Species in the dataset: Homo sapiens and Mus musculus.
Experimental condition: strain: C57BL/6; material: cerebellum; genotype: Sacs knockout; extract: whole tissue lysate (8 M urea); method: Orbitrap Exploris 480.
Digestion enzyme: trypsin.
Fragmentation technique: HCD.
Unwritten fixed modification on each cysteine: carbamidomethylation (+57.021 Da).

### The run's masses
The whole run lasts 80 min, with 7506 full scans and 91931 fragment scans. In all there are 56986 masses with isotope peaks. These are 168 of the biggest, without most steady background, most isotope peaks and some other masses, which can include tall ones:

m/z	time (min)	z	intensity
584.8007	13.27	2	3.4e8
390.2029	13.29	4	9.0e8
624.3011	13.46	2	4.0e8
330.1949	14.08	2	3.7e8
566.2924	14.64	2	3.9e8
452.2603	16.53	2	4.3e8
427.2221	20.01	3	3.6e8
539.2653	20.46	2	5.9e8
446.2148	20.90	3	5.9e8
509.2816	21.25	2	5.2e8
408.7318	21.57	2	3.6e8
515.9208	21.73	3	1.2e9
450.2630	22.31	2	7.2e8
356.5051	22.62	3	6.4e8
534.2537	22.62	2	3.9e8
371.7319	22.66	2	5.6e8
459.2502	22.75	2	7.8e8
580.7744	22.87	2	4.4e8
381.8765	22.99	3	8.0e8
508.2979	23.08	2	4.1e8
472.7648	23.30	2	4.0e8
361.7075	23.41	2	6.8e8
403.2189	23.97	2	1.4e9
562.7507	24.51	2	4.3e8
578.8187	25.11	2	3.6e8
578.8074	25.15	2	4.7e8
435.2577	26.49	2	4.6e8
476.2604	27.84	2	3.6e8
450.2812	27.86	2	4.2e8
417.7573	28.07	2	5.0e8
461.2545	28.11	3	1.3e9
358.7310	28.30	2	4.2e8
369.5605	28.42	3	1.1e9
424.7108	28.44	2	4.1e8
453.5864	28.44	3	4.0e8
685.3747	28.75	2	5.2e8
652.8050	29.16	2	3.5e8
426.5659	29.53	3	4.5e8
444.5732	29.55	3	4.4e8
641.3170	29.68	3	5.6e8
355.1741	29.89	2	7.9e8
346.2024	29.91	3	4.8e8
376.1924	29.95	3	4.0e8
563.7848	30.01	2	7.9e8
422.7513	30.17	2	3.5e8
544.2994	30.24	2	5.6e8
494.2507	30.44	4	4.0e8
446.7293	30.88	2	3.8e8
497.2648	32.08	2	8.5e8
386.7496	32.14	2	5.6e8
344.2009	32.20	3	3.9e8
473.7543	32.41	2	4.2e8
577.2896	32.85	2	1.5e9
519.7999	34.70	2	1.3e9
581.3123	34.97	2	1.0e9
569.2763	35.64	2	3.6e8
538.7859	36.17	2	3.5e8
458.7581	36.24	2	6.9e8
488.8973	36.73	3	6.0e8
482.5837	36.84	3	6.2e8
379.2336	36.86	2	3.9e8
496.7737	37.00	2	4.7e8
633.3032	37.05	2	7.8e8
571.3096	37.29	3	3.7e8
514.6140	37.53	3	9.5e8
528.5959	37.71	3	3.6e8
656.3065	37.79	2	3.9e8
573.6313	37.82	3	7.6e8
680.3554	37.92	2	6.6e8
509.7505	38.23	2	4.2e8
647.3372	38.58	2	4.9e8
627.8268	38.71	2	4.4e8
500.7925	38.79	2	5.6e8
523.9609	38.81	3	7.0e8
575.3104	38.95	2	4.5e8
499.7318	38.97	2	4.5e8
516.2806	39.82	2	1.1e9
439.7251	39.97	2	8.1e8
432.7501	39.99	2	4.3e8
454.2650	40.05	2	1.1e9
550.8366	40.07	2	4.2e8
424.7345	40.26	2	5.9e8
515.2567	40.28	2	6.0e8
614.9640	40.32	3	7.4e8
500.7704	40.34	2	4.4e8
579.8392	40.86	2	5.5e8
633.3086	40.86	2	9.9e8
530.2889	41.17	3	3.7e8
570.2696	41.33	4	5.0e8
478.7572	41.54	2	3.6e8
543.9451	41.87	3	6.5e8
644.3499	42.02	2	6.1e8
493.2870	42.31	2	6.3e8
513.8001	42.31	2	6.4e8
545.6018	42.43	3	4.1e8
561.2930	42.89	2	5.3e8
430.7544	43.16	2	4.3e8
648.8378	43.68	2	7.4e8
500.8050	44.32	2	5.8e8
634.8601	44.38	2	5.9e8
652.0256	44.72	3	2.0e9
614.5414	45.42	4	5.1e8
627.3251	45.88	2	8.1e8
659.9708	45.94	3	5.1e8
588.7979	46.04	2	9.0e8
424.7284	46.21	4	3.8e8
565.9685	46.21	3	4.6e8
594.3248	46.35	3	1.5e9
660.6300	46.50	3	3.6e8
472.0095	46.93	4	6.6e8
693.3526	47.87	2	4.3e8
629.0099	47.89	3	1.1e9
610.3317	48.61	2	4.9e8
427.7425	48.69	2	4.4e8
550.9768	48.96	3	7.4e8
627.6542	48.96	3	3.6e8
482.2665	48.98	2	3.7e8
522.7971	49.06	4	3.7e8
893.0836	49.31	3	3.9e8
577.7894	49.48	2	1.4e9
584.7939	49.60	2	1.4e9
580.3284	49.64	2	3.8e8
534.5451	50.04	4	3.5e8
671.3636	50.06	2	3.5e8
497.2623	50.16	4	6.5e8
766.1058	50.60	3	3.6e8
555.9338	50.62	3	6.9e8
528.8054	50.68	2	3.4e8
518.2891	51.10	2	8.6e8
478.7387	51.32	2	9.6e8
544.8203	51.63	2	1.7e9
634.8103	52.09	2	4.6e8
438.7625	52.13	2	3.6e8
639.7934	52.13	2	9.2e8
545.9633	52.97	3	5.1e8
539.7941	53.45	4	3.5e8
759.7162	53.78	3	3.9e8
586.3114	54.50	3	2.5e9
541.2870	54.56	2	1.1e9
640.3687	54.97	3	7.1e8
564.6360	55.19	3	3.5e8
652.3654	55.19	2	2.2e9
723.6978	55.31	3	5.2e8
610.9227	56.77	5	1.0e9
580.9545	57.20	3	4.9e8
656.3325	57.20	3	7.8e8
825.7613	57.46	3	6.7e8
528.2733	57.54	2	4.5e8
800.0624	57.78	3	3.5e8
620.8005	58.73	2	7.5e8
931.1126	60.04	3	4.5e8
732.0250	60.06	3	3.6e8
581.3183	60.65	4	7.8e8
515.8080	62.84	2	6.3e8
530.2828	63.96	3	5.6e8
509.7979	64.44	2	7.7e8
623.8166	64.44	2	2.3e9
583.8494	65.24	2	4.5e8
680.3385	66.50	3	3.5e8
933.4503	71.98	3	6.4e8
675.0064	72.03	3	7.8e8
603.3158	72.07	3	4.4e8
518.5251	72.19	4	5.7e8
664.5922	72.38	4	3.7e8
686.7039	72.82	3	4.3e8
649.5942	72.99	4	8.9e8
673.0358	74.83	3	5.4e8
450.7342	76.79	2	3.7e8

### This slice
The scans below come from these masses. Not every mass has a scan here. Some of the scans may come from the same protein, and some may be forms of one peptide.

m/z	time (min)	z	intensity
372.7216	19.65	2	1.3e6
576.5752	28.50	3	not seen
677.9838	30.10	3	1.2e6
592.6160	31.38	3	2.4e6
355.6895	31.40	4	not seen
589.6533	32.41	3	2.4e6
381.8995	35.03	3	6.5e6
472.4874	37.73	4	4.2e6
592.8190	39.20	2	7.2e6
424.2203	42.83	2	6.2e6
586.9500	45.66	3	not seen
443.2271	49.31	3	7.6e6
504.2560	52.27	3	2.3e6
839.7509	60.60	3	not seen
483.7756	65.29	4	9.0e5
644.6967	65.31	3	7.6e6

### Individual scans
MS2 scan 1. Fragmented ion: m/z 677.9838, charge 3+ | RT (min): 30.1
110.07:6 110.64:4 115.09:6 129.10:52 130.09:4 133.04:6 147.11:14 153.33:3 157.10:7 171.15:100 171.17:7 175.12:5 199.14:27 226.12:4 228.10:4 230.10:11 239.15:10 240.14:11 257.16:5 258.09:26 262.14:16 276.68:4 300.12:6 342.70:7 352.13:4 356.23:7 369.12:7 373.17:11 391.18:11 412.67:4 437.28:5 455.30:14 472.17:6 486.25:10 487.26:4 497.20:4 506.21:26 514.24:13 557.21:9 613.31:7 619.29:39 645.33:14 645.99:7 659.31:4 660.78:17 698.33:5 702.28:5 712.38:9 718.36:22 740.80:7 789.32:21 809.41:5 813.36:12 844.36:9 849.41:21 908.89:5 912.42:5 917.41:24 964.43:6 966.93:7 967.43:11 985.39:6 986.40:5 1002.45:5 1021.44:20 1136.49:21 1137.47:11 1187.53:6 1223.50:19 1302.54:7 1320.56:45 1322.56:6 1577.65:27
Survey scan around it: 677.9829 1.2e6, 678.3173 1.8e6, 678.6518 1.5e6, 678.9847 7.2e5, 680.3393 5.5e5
Fragment assignments:
mz,ion
129.10,y1-H2O+
130.09,y1-NH3+
133.04,immonium C(cam)
147.11,y1+
171.15,a2+
199.14,b2+
226.12,int(QP)
230.10,int(PC-CO)
257.16,int(KQ)
258.09,int(PC)
262.14,y2+
276.68,b5++
356.23,int(VKQ)
373.17,y3-H2O+
391.18,y3+
437.28,b4-H2O+
455.30,b4+
472.17,int(PSDGD)
506.21,y4+
514.24,int(KQPC)
619.29,y5+
660.78,y12++
698.33,b13-H2O++
712.38,b6+
718.36,y6+
740.80,y13++
789.32,y14++
844.36,y15-H2O++
849.41,y7+
908.89,y16-NH3++
917.41,y16++
964.43,y8+
966.93,y17++
967.43,y17++ isotope
1021.44,y9+
1136.49,y10+
1223.50,y11+
1302.54,y12-H2O+
1320.56,y12+
1577.65,y14+
Ranked matches:
- VVKQPCPSDGDMVIDEDK (confidence 0.99)

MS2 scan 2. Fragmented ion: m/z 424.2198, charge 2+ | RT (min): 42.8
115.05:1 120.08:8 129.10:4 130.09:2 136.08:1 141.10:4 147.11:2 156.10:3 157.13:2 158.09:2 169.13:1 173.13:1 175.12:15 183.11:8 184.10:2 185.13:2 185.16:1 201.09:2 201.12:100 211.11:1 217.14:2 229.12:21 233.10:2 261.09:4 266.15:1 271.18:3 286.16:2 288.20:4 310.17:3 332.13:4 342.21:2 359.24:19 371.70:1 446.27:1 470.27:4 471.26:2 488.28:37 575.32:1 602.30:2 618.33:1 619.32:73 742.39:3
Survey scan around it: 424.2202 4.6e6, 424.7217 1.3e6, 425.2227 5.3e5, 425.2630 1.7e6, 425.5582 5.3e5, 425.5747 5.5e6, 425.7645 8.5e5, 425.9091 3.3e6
Fragment assignments:
mz,ion
157.13,int(AI-CO)
158.09,y1-NH3+
175.12,y1+
185.13,int(AI)
201.09,int(EA)
201.12,a2+
211.11,b2-H2O+
229.12,b2+
233.10,int(ME-CO)
261.09,int(ME)
271.18,y2-NH3+
288.20,y2+
310.17,y5++
332.13,int(MEA)
342.21,y3-NH3+
359.24,y3+
470.27,y4-H2O+
471.26,y4-NH3+
488.28,y4+
602.30,y5-NH3+
619.32,y5+
Ranked matches:
- DLMEAIR (confidence 0.99)

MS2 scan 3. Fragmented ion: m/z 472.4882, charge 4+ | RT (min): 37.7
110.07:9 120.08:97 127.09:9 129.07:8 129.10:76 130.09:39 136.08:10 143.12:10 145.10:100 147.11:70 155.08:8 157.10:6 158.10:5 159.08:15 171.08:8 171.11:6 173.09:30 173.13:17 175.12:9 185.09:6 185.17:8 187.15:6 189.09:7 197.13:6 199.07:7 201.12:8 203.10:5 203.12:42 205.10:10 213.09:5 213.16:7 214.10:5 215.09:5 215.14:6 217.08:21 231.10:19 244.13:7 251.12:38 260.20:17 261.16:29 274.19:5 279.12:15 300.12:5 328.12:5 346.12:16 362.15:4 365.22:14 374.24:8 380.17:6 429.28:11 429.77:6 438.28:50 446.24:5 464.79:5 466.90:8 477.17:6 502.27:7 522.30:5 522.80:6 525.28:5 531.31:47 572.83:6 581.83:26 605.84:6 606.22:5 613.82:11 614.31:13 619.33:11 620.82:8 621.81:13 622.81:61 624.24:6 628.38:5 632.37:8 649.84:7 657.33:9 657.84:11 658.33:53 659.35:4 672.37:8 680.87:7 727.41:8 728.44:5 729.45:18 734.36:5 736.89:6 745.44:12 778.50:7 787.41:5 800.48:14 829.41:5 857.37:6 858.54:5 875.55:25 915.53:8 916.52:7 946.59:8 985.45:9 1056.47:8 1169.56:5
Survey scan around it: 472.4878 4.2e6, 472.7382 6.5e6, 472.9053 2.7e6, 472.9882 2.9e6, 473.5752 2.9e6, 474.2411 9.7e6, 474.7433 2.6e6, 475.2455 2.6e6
Fragment assignments:
mz,ion
120.08,immonium F
129.10,y1-H2O+
130.09,y1-NH3+
147.11,y1+
251.12,a2+
279.12,b2+
328.12,int(TED-H2O)
346.12,int(TED)
362.15,b3-H2O+
380.17,b3+
429.28,y7-H2O++
429.77,y7-NH3++
438.28,y7++
464.79,y8-H2O++
477.17,int(MTED)
522.30,y9-H2O++
522.80,y9-NH3++
531.31,y9++
572.83,y10-H2O++
581.83,y10++
606.22,b5-H2O+
624.24,b5+
680.87,y12-H2O++
729.45,int(PFRLSK)
778.50,y6+
858.54,y7-NH3+
875.55,y7+
946.59,y8+
Ranked matches:
- FMTEDTTDAPFRLSKK (confidence 0.99)

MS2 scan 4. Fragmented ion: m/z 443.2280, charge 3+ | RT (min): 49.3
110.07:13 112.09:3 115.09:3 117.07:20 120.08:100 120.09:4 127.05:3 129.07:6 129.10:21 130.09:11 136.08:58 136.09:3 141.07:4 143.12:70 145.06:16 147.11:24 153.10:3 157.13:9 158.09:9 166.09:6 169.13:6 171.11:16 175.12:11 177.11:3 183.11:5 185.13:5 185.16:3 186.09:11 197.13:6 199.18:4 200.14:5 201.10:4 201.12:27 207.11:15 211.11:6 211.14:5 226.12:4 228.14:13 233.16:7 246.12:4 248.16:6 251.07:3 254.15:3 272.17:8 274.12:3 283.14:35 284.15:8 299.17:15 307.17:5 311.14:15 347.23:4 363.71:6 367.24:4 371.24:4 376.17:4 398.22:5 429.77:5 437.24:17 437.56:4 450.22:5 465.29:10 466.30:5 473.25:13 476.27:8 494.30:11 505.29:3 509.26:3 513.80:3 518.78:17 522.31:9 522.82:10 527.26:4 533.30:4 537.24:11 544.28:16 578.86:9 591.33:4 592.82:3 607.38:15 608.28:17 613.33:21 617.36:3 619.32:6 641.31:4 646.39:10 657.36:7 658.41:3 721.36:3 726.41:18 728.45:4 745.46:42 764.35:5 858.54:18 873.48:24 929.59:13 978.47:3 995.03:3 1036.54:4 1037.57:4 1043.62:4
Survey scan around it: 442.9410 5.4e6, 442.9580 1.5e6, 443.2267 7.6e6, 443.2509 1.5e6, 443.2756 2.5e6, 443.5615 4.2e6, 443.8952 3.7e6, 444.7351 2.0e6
Fragment assignments:
mz,ion
110.07,immonium H
117.07,a2+
120.08,immonium F
127.05,b2-H2O+
129.10,y1-H2O+
130.09,y1-NH3+
136.08,immonium Y
145.06,b2+
147.11,y1+
274.12,b3-H2O+
307.17,y5++
347.23,y3+
363.71,y6++
398.22,int(FLH)
437.24,y7++
476.27,y4+
518.78,y8++
527.26,int(FLHE)
613.33,y5+
726.41,y6+
873.48,y7+
1036.54,y8+
Ranked matches:
- GSFYFLHESLK (confidence 0.99)

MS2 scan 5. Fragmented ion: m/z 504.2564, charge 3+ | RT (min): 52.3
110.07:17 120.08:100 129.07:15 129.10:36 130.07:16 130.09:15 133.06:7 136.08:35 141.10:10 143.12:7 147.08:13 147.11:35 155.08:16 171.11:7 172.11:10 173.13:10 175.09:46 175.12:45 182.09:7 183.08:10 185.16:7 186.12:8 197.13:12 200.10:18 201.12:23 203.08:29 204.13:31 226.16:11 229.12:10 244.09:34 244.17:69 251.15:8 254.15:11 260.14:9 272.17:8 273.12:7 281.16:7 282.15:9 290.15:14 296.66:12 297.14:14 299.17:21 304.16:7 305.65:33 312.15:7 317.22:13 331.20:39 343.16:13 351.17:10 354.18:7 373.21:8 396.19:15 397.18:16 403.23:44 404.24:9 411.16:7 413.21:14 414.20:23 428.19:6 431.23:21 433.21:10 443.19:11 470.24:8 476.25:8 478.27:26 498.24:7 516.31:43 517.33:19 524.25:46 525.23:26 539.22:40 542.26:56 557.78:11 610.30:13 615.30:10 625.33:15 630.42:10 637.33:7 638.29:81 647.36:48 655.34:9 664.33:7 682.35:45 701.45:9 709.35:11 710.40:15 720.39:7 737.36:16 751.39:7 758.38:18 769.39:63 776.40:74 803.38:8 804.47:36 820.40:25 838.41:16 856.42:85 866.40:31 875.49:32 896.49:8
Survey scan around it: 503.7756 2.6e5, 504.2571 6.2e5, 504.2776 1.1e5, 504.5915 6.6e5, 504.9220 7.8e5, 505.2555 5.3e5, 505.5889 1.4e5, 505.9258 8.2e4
Fragment assignments:
mz,ion
120.08,immonium F
129.10,y1-H2O+
130.09,y1-NH3+
147.11,y1+
172.11,a2+
182.09,b2-H2O+
183.08,b2-NH3+
200.10,b2+
226.16,y2-H2O+
244.17,y2+
281.16,b3-H2O+
282.15,b3-NH3+
299.17,b3+
304.16,y5-H2O++
331.20,y3+
343.16,int(VDQ)
396.19,b4-H2O+
414.20,b4+
476.25,y9-H2O++
478.27,y4+
524.25,b5-H2O+
525.23,b5-NH3+
542.26,b5+
625.33,y5+
637.33,b6-H2O+
655.34,b6+
682.35,y6+
769.39,y7+
838.41,y8-H2O+
856.42,y8+
Ranked matches:
- QAVDQISSGFFSPK (confidence 0.99)

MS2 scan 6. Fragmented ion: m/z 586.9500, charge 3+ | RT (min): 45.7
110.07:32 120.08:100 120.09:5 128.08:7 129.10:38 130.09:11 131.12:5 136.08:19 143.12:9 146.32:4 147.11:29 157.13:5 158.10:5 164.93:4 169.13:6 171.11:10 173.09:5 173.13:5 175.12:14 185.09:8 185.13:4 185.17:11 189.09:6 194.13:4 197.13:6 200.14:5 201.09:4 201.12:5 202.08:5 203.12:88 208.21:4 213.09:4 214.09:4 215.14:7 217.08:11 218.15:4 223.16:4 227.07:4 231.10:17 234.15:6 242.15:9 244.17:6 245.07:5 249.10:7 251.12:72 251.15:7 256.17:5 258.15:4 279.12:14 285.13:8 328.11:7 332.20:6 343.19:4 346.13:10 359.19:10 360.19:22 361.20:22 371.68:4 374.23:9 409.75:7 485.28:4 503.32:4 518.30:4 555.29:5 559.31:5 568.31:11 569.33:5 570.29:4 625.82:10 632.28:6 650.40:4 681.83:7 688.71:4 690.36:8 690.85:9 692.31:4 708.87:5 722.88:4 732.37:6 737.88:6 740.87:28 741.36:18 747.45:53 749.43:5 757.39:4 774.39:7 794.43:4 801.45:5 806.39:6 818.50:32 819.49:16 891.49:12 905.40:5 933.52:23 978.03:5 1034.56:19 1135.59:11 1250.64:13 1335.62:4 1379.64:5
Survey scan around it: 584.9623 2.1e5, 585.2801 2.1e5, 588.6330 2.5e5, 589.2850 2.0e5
Against scan 3, the neutral mass is about 128.10 Da lighter. Shared peaks include scan 3's b2+ and y1+. Moved by the same mass, divided by the ion's charge: scan 3's y6+ to 650.40 (y5+ here), y7+ to 747.45 (y6+ here), y7++ to 374.23 (y6++ here), y8+ to 818.50 (y7+ here).
Fragment assignments:
mz,ion
120.08,immonium F
129.10,y1-H2O+
130.09,y1-NH3+
147.11,y1+
173.13,int(LS-CO)
189.09,int(DT-CO)
201.12,int(LS)
213.09,int(TE-H2O)
217.08,int(DT)
231.10,int(TE)
234.15,y2+
251.12,a2+
279.12,b2+
328.11,int(TED-H2O)
346.13,int(TED)
374.23,y6++
409.75,y7++
503.32,y4+
559.31,y10-H2O++
568.31,y10++
625.82,y11++
650.40,y5+
681.83,y12-NH3++
732.37,y13-NH3++
740.87,y13++
747.45,y6+
806.39,y14++
818.50,y7+
933.52,y8+
1034.56,y9+
1135.59,y10+
1250.64,y11+
Ranked matches:
- FMTEDTTDAPFRLSK (confidence 0.99)

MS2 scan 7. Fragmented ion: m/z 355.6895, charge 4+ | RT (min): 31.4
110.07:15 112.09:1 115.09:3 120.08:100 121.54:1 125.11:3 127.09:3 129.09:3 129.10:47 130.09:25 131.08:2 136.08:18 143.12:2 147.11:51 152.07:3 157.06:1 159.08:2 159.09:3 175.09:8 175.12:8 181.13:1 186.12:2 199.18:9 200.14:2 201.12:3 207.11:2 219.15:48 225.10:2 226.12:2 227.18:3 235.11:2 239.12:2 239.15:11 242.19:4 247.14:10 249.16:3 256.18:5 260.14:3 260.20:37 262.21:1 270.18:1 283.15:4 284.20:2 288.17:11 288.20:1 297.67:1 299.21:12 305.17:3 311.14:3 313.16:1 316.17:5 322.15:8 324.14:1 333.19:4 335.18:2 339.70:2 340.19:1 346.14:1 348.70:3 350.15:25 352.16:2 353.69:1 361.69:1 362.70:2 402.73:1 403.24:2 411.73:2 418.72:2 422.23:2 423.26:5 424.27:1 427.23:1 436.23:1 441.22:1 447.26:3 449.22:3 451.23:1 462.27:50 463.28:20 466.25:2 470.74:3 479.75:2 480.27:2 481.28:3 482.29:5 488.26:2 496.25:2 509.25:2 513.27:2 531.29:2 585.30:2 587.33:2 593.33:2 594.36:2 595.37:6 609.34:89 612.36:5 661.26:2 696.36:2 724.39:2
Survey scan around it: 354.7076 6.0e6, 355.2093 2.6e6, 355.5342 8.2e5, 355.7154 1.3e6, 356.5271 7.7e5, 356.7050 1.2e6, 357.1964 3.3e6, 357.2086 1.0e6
Fragment assignments:
mz,ion
110.07,immonium H
112.09,immonium R-NH3
120.08,b2-NH3++
129.10,y1-H2O+
130.09,y1-NH3+
147.11,y1+
239.15,b2-NH3+
242.19,y2-H2O+
256.18,b2+
260.20,y2+
322.15,int(PSH)
353.69,b6-H2O++
362.70,b6++
403.24,b3+
436.23,b7++
470.74,b8-H2O++
479.75,b8++
482.29,b4-H2O+
488.26,int(RFPS)
509.25,y9++
587.33,b5+
696.36,y6+
724.39,b6+
Ranked matches:
- VRFPSHFSSDLK (confidence 0.99)

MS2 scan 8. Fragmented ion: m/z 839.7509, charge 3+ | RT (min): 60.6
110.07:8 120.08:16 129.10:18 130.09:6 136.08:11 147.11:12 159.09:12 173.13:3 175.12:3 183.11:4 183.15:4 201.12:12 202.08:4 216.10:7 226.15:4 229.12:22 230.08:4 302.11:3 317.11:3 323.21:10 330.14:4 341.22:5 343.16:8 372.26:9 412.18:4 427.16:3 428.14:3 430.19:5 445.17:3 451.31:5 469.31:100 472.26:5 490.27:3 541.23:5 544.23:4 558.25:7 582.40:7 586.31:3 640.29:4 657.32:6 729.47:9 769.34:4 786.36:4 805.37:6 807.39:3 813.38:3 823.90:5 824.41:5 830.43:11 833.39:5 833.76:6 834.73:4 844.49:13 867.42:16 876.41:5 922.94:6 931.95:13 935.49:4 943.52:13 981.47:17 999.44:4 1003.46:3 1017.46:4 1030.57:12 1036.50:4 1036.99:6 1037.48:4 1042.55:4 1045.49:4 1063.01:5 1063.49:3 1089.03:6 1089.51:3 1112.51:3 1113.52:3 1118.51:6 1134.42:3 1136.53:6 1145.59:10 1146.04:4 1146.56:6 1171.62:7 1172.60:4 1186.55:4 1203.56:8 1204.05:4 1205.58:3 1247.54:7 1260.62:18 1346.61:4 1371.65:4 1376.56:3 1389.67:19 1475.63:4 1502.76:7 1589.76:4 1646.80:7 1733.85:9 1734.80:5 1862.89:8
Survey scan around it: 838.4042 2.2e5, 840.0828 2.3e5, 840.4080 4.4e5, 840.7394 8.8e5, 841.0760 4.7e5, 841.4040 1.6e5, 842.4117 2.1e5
Fragment assignments:
mz,ion
110.07,immonium H
120.08,immonium F
129.10,y1-H2O+
130.09,y1-NH3+
136.08,immonium Y
147.11,y1+
159.09,immonium W
430.19,y7-NH3++
472.26,b8++
490.27,b4+
586.31,b10++
805.37,y6+
830.43,b7+
833.76,p-H2O+++
876.41,y7+
943.52,b8+
1063.01,b18++
1118.51,y9+
1136.53,b19++
1171.62,b10+
1247.54,y10+
1346.61,y11+
1475.63,y12+
Ranked matches:
- GRLYPWGIVEVENQAHCDFVK (confidence 0.99)

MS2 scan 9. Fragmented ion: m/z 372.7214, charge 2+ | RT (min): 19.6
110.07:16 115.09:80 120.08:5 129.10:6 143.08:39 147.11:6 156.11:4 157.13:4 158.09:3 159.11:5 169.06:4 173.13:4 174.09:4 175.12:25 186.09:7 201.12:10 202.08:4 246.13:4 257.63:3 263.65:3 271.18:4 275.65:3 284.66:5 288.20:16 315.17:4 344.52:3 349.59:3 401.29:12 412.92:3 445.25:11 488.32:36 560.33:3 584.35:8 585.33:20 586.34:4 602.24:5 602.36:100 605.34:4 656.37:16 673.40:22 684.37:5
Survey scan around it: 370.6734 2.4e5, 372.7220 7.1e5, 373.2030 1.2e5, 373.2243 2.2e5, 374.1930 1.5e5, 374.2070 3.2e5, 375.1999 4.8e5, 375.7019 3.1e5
Fragment assignments:
mz,ion
115.09,a2+
143.08,b2+
158.09,y1-NH3+
173.13,int(SL-CO)
174.09,int(NS-CO)
175.12,y1+
186.09,int(AN)
201.12,int(SL)
202.08,int(NS)
271.18,y2-NH3+
288.20,y2+
315.17,int(NSL)
401.29,y3+
488.32,y4+
584.35,y5-H2O+
585.33,y5-NH3+
602.36,y5+
656.37,y6-NH3+
673.40,y6+
Ranked matches:
- AANSLLR (confidence 0.95)

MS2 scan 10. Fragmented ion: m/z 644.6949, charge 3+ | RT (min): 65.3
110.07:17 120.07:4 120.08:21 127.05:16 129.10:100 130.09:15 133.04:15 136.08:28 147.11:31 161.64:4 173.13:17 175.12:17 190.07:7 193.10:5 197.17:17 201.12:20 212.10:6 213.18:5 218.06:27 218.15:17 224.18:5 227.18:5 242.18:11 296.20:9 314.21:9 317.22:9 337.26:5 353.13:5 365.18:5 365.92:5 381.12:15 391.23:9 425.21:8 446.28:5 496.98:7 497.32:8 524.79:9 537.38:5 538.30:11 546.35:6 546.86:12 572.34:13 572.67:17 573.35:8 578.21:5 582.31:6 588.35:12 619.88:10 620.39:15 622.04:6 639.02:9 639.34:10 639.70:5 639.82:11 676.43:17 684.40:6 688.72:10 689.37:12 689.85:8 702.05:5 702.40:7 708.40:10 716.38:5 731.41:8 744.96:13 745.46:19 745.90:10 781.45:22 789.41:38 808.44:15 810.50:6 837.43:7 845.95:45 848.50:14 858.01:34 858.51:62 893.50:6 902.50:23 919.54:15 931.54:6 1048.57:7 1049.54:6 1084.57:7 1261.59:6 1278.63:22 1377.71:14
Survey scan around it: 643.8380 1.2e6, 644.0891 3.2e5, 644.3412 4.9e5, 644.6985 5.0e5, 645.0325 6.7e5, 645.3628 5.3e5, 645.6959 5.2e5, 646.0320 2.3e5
Fragment assignments:
mz,ion
120.08,immonium F
129.10,y1-H2O+
130.09,y1-NH3+
147.11,y1+
201.12,y2-NH3+
218.15,y2+
224.18,b2-H2O+
242.18,b2+
296.20,int(LLS-H2O)
314.21,int(LLS)
317.22,y3+
337.26,b3-H2O+
524.79,y9++
537.38,b5-H2O+
582.31,y10++
588.35,y5+
639.02,p-NH3+++
639.82,y11++
684.40,y6-NH3+
745.90,y13++
789.41,y14++
808.44,b14++
837.43,y15-NH3++
845.95,y15++
848.50,y7+
893.50,b16++
902.50,y16++
919.54,y8+
1048.57,y9+
1261.59,y11-NH3+
1278.63,y11+
1377.71,y12+
Ranked matches:
- KLLSLVDDEAFIRDVAK (confidence 0.99)

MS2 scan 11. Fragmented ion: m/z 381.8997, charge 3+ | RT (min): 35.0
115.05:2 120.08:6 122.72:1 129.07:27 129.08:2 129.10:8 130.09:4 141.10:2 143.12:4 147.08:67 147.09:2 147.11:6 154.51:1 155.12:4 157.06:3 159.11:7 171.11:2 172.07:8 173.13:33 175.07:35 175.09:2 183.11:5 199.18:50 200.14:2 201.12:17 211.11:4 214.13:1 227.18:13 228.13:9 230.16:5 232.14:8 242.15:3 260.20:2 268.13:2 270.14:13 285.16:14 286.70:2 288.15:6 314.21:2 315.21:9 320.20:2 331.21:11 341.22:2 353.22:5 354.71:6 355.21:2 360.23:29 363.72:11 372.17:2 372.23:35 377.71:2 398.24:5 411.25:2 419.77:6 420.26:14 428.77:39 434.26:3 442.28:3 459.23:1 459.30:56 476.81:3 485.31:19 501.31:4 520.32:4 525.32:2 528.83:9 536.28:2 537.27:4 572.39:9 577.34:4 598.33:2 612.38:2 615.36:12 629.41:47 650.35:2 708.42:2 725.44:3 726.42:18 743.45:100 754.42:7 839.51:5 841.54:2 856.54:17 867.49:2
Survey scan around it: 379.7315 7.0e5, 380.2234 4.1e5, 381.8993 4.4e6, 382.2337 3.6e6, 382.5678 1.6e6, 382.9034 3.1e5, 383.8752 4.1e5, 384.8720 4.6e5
Fragment assignments:
mz,ion
129.10,y1-H2O+
130.09,y1-NH3+
143.12,int(GL-CO)
147.08,a2+
147.11,y1+
157.06,b2-H2O+
171.11,int(GL)
172.07,int(NG)
173.13,int(SL-CO)
175.07,b2+
183.11,int(SL-H2O)
199.18,int(LI-CO)
200.14,int(IN-CO)
201.12,int(SL)
214.13,int(GR)
227.18,int(LI)
228.13,int(IN)
230.16,y4++
270.14,b3-H2O+
285.16,int(ING)
286.70,y5++
288.15,b3+
314.21,int(SLI)
315.21,y6++
341.22,int(LIN)
360.23,y3+
363.72,y7-NH3++
372.23,y7++
398.24,int(LING)
420.26,y8-NH3++
428.77,y8++
442.28,y4-NH3+
459.30,y4+
485.31,y9++
528.83,y10++
572.39,y5+
612.38,y6-NH3+
629.41,y6+
726.42,y7-NH3+
743.45,y7+
839.51,y8-NH3+
856.54,y8+
Ranked matches:
- SSLINGLVGRK (confidence 0.99)

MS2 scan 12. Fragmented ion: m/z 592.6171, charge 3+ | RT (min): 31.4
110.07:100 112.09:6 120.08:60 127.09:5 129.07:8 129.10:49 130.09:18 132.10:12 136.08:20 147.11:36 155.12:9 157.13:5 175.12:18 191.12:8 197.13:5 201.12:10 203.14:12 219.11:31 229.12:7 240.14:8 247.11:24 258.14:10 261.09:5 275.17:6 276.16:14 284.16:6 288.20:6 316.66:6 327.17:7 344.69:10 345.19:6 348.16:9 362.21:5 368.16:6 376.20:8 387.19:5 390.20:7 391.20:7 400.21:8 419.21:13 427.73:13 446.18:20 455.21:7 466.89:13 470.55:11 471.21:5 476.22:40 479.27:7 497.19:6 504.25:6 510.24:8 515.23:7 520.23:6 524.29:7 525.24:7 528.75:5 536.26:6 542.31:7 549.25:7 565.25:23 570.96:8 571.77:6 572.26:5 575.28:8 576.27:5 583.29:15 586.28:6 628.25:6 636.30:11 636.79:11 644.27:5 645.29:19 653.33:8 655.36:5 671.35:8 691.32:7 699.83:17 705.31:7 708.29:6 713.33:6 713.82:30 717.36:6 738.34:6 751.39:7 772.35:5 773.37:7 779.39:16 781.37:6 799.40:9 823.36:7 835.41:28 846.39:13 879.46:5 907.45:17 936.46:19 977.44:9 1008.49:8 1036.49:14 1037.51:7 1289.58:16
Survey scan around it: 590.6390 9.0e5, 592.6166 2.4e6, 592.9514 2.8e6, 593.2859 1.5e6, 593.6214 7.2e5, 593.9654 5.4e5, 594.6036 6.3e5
Fragment assignments:
mz,ion
110.07,immonium H
112.09,immonium R-NH3
120.08,immonium F
132.10,y1+
203.14,y2+
327.17,b5-H2O++
368.16,int(TEH)
391.20,b6-H2O++
400.21,b6++
524.29,b4-H2O+
542.31,b4+
571.77,b9-H2O++
572.26,b9-NH3++
636.30,b10-H2O++
636.79,b10-NH3++
645.29,b10++
653.33,b5-H2O+
671.35,b5+
705.31,b11-NH3++
713.82,b11++
717.36,y6+
799.40,b6+
846.39,y7+
977.44,y8+
1289.58,b10+
Ranked matches:
- RKQEEQMETEHFAL (confidence 0.99)

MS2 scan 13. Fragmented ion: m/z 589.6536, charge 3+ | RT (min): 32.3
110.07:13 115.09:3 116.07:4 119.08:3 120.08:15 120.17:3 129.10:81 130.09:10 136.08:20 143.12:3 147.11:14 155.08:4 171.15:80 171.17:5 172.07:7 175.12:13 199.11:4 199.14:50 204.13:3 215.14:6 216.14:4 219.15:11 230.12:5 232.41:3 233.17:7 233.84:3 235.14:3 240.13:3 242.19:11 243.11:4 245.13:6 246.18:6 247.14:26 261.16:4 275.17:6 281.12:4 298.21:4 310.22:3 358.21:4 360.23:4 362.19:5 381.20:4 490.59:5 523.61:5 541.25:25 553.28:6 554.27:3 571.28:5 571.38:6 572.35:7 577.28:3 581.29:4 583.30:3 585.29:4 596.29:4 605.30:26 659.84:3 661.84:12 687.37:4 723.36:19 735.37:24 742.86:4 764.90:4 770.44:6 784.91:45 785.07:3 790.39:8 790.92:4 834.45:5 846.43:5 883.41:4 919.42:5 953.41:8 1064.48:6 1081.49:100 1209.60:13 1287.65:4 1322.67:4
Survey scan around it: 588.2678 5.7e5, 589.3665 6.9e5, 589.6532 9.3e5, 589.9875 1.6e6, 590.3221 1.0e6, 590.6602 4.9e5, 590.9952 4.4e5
Fragment assignments:
mz,ion
120.08,immonium F
129.10,y1-H2O+
130.09,y1-NH3+
136.08,immonium Y
147.11,y1+
171.15,a2+
199.11,int(PT)
199.14,b2+
219.15,int(VF-CO)
233.17,int(FI-CO)
242.19,int(IK)
247.14,int(VF)
261.16,int(FI)
298.21,b3+
360.23,int(VFI)
362.19,y5++
490.59,y11+++
523.61,y12+++
541.25,y8++
596.29,y9-H2O++
605.30,y9++
661.84,y10++
723.36,y5+
735.37,y11++
784.91,y12++
834.45,y13++
1064.48,y8-NH3+
1081.49,y8+
1209.60,y9+
1322.67,y10+
Ranked matches:
- VVVFIKPTCPYCRK (confidence 0.99)

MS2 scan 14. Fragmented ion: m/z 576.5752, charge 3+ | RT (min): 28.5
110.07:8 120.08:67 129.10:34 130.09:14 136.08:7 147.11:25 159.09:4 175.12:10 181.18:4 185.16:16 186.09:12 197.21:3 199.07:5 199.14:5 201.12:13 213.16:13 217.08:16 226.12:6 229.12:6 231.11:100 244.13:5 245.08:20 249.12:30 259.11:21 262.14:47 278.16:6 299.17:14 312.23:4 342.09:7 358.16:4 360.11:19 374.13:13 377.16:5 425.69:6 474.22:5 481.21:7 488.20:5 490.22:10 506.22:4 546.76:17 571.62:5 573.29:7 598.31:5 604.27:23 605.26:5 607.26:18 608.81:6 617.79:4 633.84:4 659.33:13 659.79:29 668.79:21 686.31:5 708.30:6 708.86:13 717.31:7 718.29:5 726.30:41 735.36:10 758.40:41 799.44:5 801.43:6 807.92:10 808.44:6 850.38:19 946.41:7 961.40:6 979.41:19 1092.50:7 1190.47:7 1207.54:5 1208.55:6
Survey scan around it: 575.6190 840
Fragment assignments:
mz,ion
120.08,immonium F
129.10,y1-H2O+
130.09,y1-NH3+
147.11,y1+
201.12,int(DL-CO)
217.08,int(DE-CO)
229.12,int(DL)
244.13,y2-H2O+
245.08,int(DE)
249.12,a2+
259.11,b2-H2O+
262.14,y2+
342.09,int(DED-H2O)
358.16,int(EDL)
360.11,int(DED)
374.13,b3-H2O+
377.16,y3+
425.69,y7++
474.22,int(EDKT)
481.21,y8-H2O++
488.20,y4-H2O+
490.22,y8++
546.76,y9++
604.27,y10++
607.26,y5+
659.79,y11-H2O++
668.79,y11++
717.31,y12-H2O++
726.30,y12++
735.36,y6+
850.38,y7+
961.40,y8-H2O+
979.41,y8+
1092.50,y9+
1207.54,y10+
1208.55,y10+ isotope
Ranked matches:
- EFDEDLEDKTEN[+0.9840]DK (confidence 0.99)

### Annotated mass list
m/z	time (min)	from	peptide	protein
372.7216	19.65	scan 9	AANSLLR	Gnl1
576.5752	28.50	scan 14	EFDEDLEDKTEN[+0.9840]DK	Septin3
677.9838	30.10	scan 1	VVKQPCPSDGDMVIDEDK	Psip1
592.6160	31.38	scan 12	RKQEEQMETEHFAL	a variant or close relative of Psip1
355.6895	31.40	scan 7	VRFPSHFSSDLK	Prkacb (or a close relative)
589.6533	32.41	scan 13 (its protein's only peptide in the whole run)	VVVFIKPTCPYCRK	Glrx (rests on one peptide)
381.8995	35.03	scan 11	SSLINGLVGRK	Gnl1
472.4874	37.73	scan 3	FMTEDTTDAPFRLSKK	Serpinb1a
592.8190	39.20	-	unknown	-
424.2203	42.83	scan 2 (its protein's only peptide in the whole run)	DLMEAIR	Mien1 (rests on one peptide)
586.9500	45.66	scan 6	FMTEDTTDAPFRLSK	Serpinb1a
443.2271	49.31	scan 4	GSFYFLHESLK	Inpp5a
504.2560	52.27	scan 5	QAVDQISSGFFSPK	Pygb
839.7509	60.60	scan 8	GRLYPWGIVEVENQAHCDFVK	Septin5
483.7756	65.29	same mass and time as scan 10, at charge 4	KLLSLVDDEAFIRDVAK	Pygb
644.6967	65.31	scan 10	KLLSLVDDEAFIRDVAK	Pygb

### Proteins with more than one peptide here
- Scans 1 and 12: 2 peptides of PC4 and SFRS1-interacting protein (Psip1, Q99JF8) or of its close relatives.
- Scans 3 and 6: 2 peptides of Leukocyte elastase inhibitor A (Serpinb1a, Q9D154). These scans cover residues 175-190 of its 379 residues.
- Scans 5 and 10: 2 peptides of Glycogen phosphorylase, brain form (Pygb, Q8CI94). These scans cover residues 521-537 and 741-754 of its 843 residues.
- Scans 9 and 11: 2 peptides of Guanine nucleotide-binding protein-like 1 (Gnl1, P36916). These scans cover residues 374-384 and 501-507 of its 607 residues.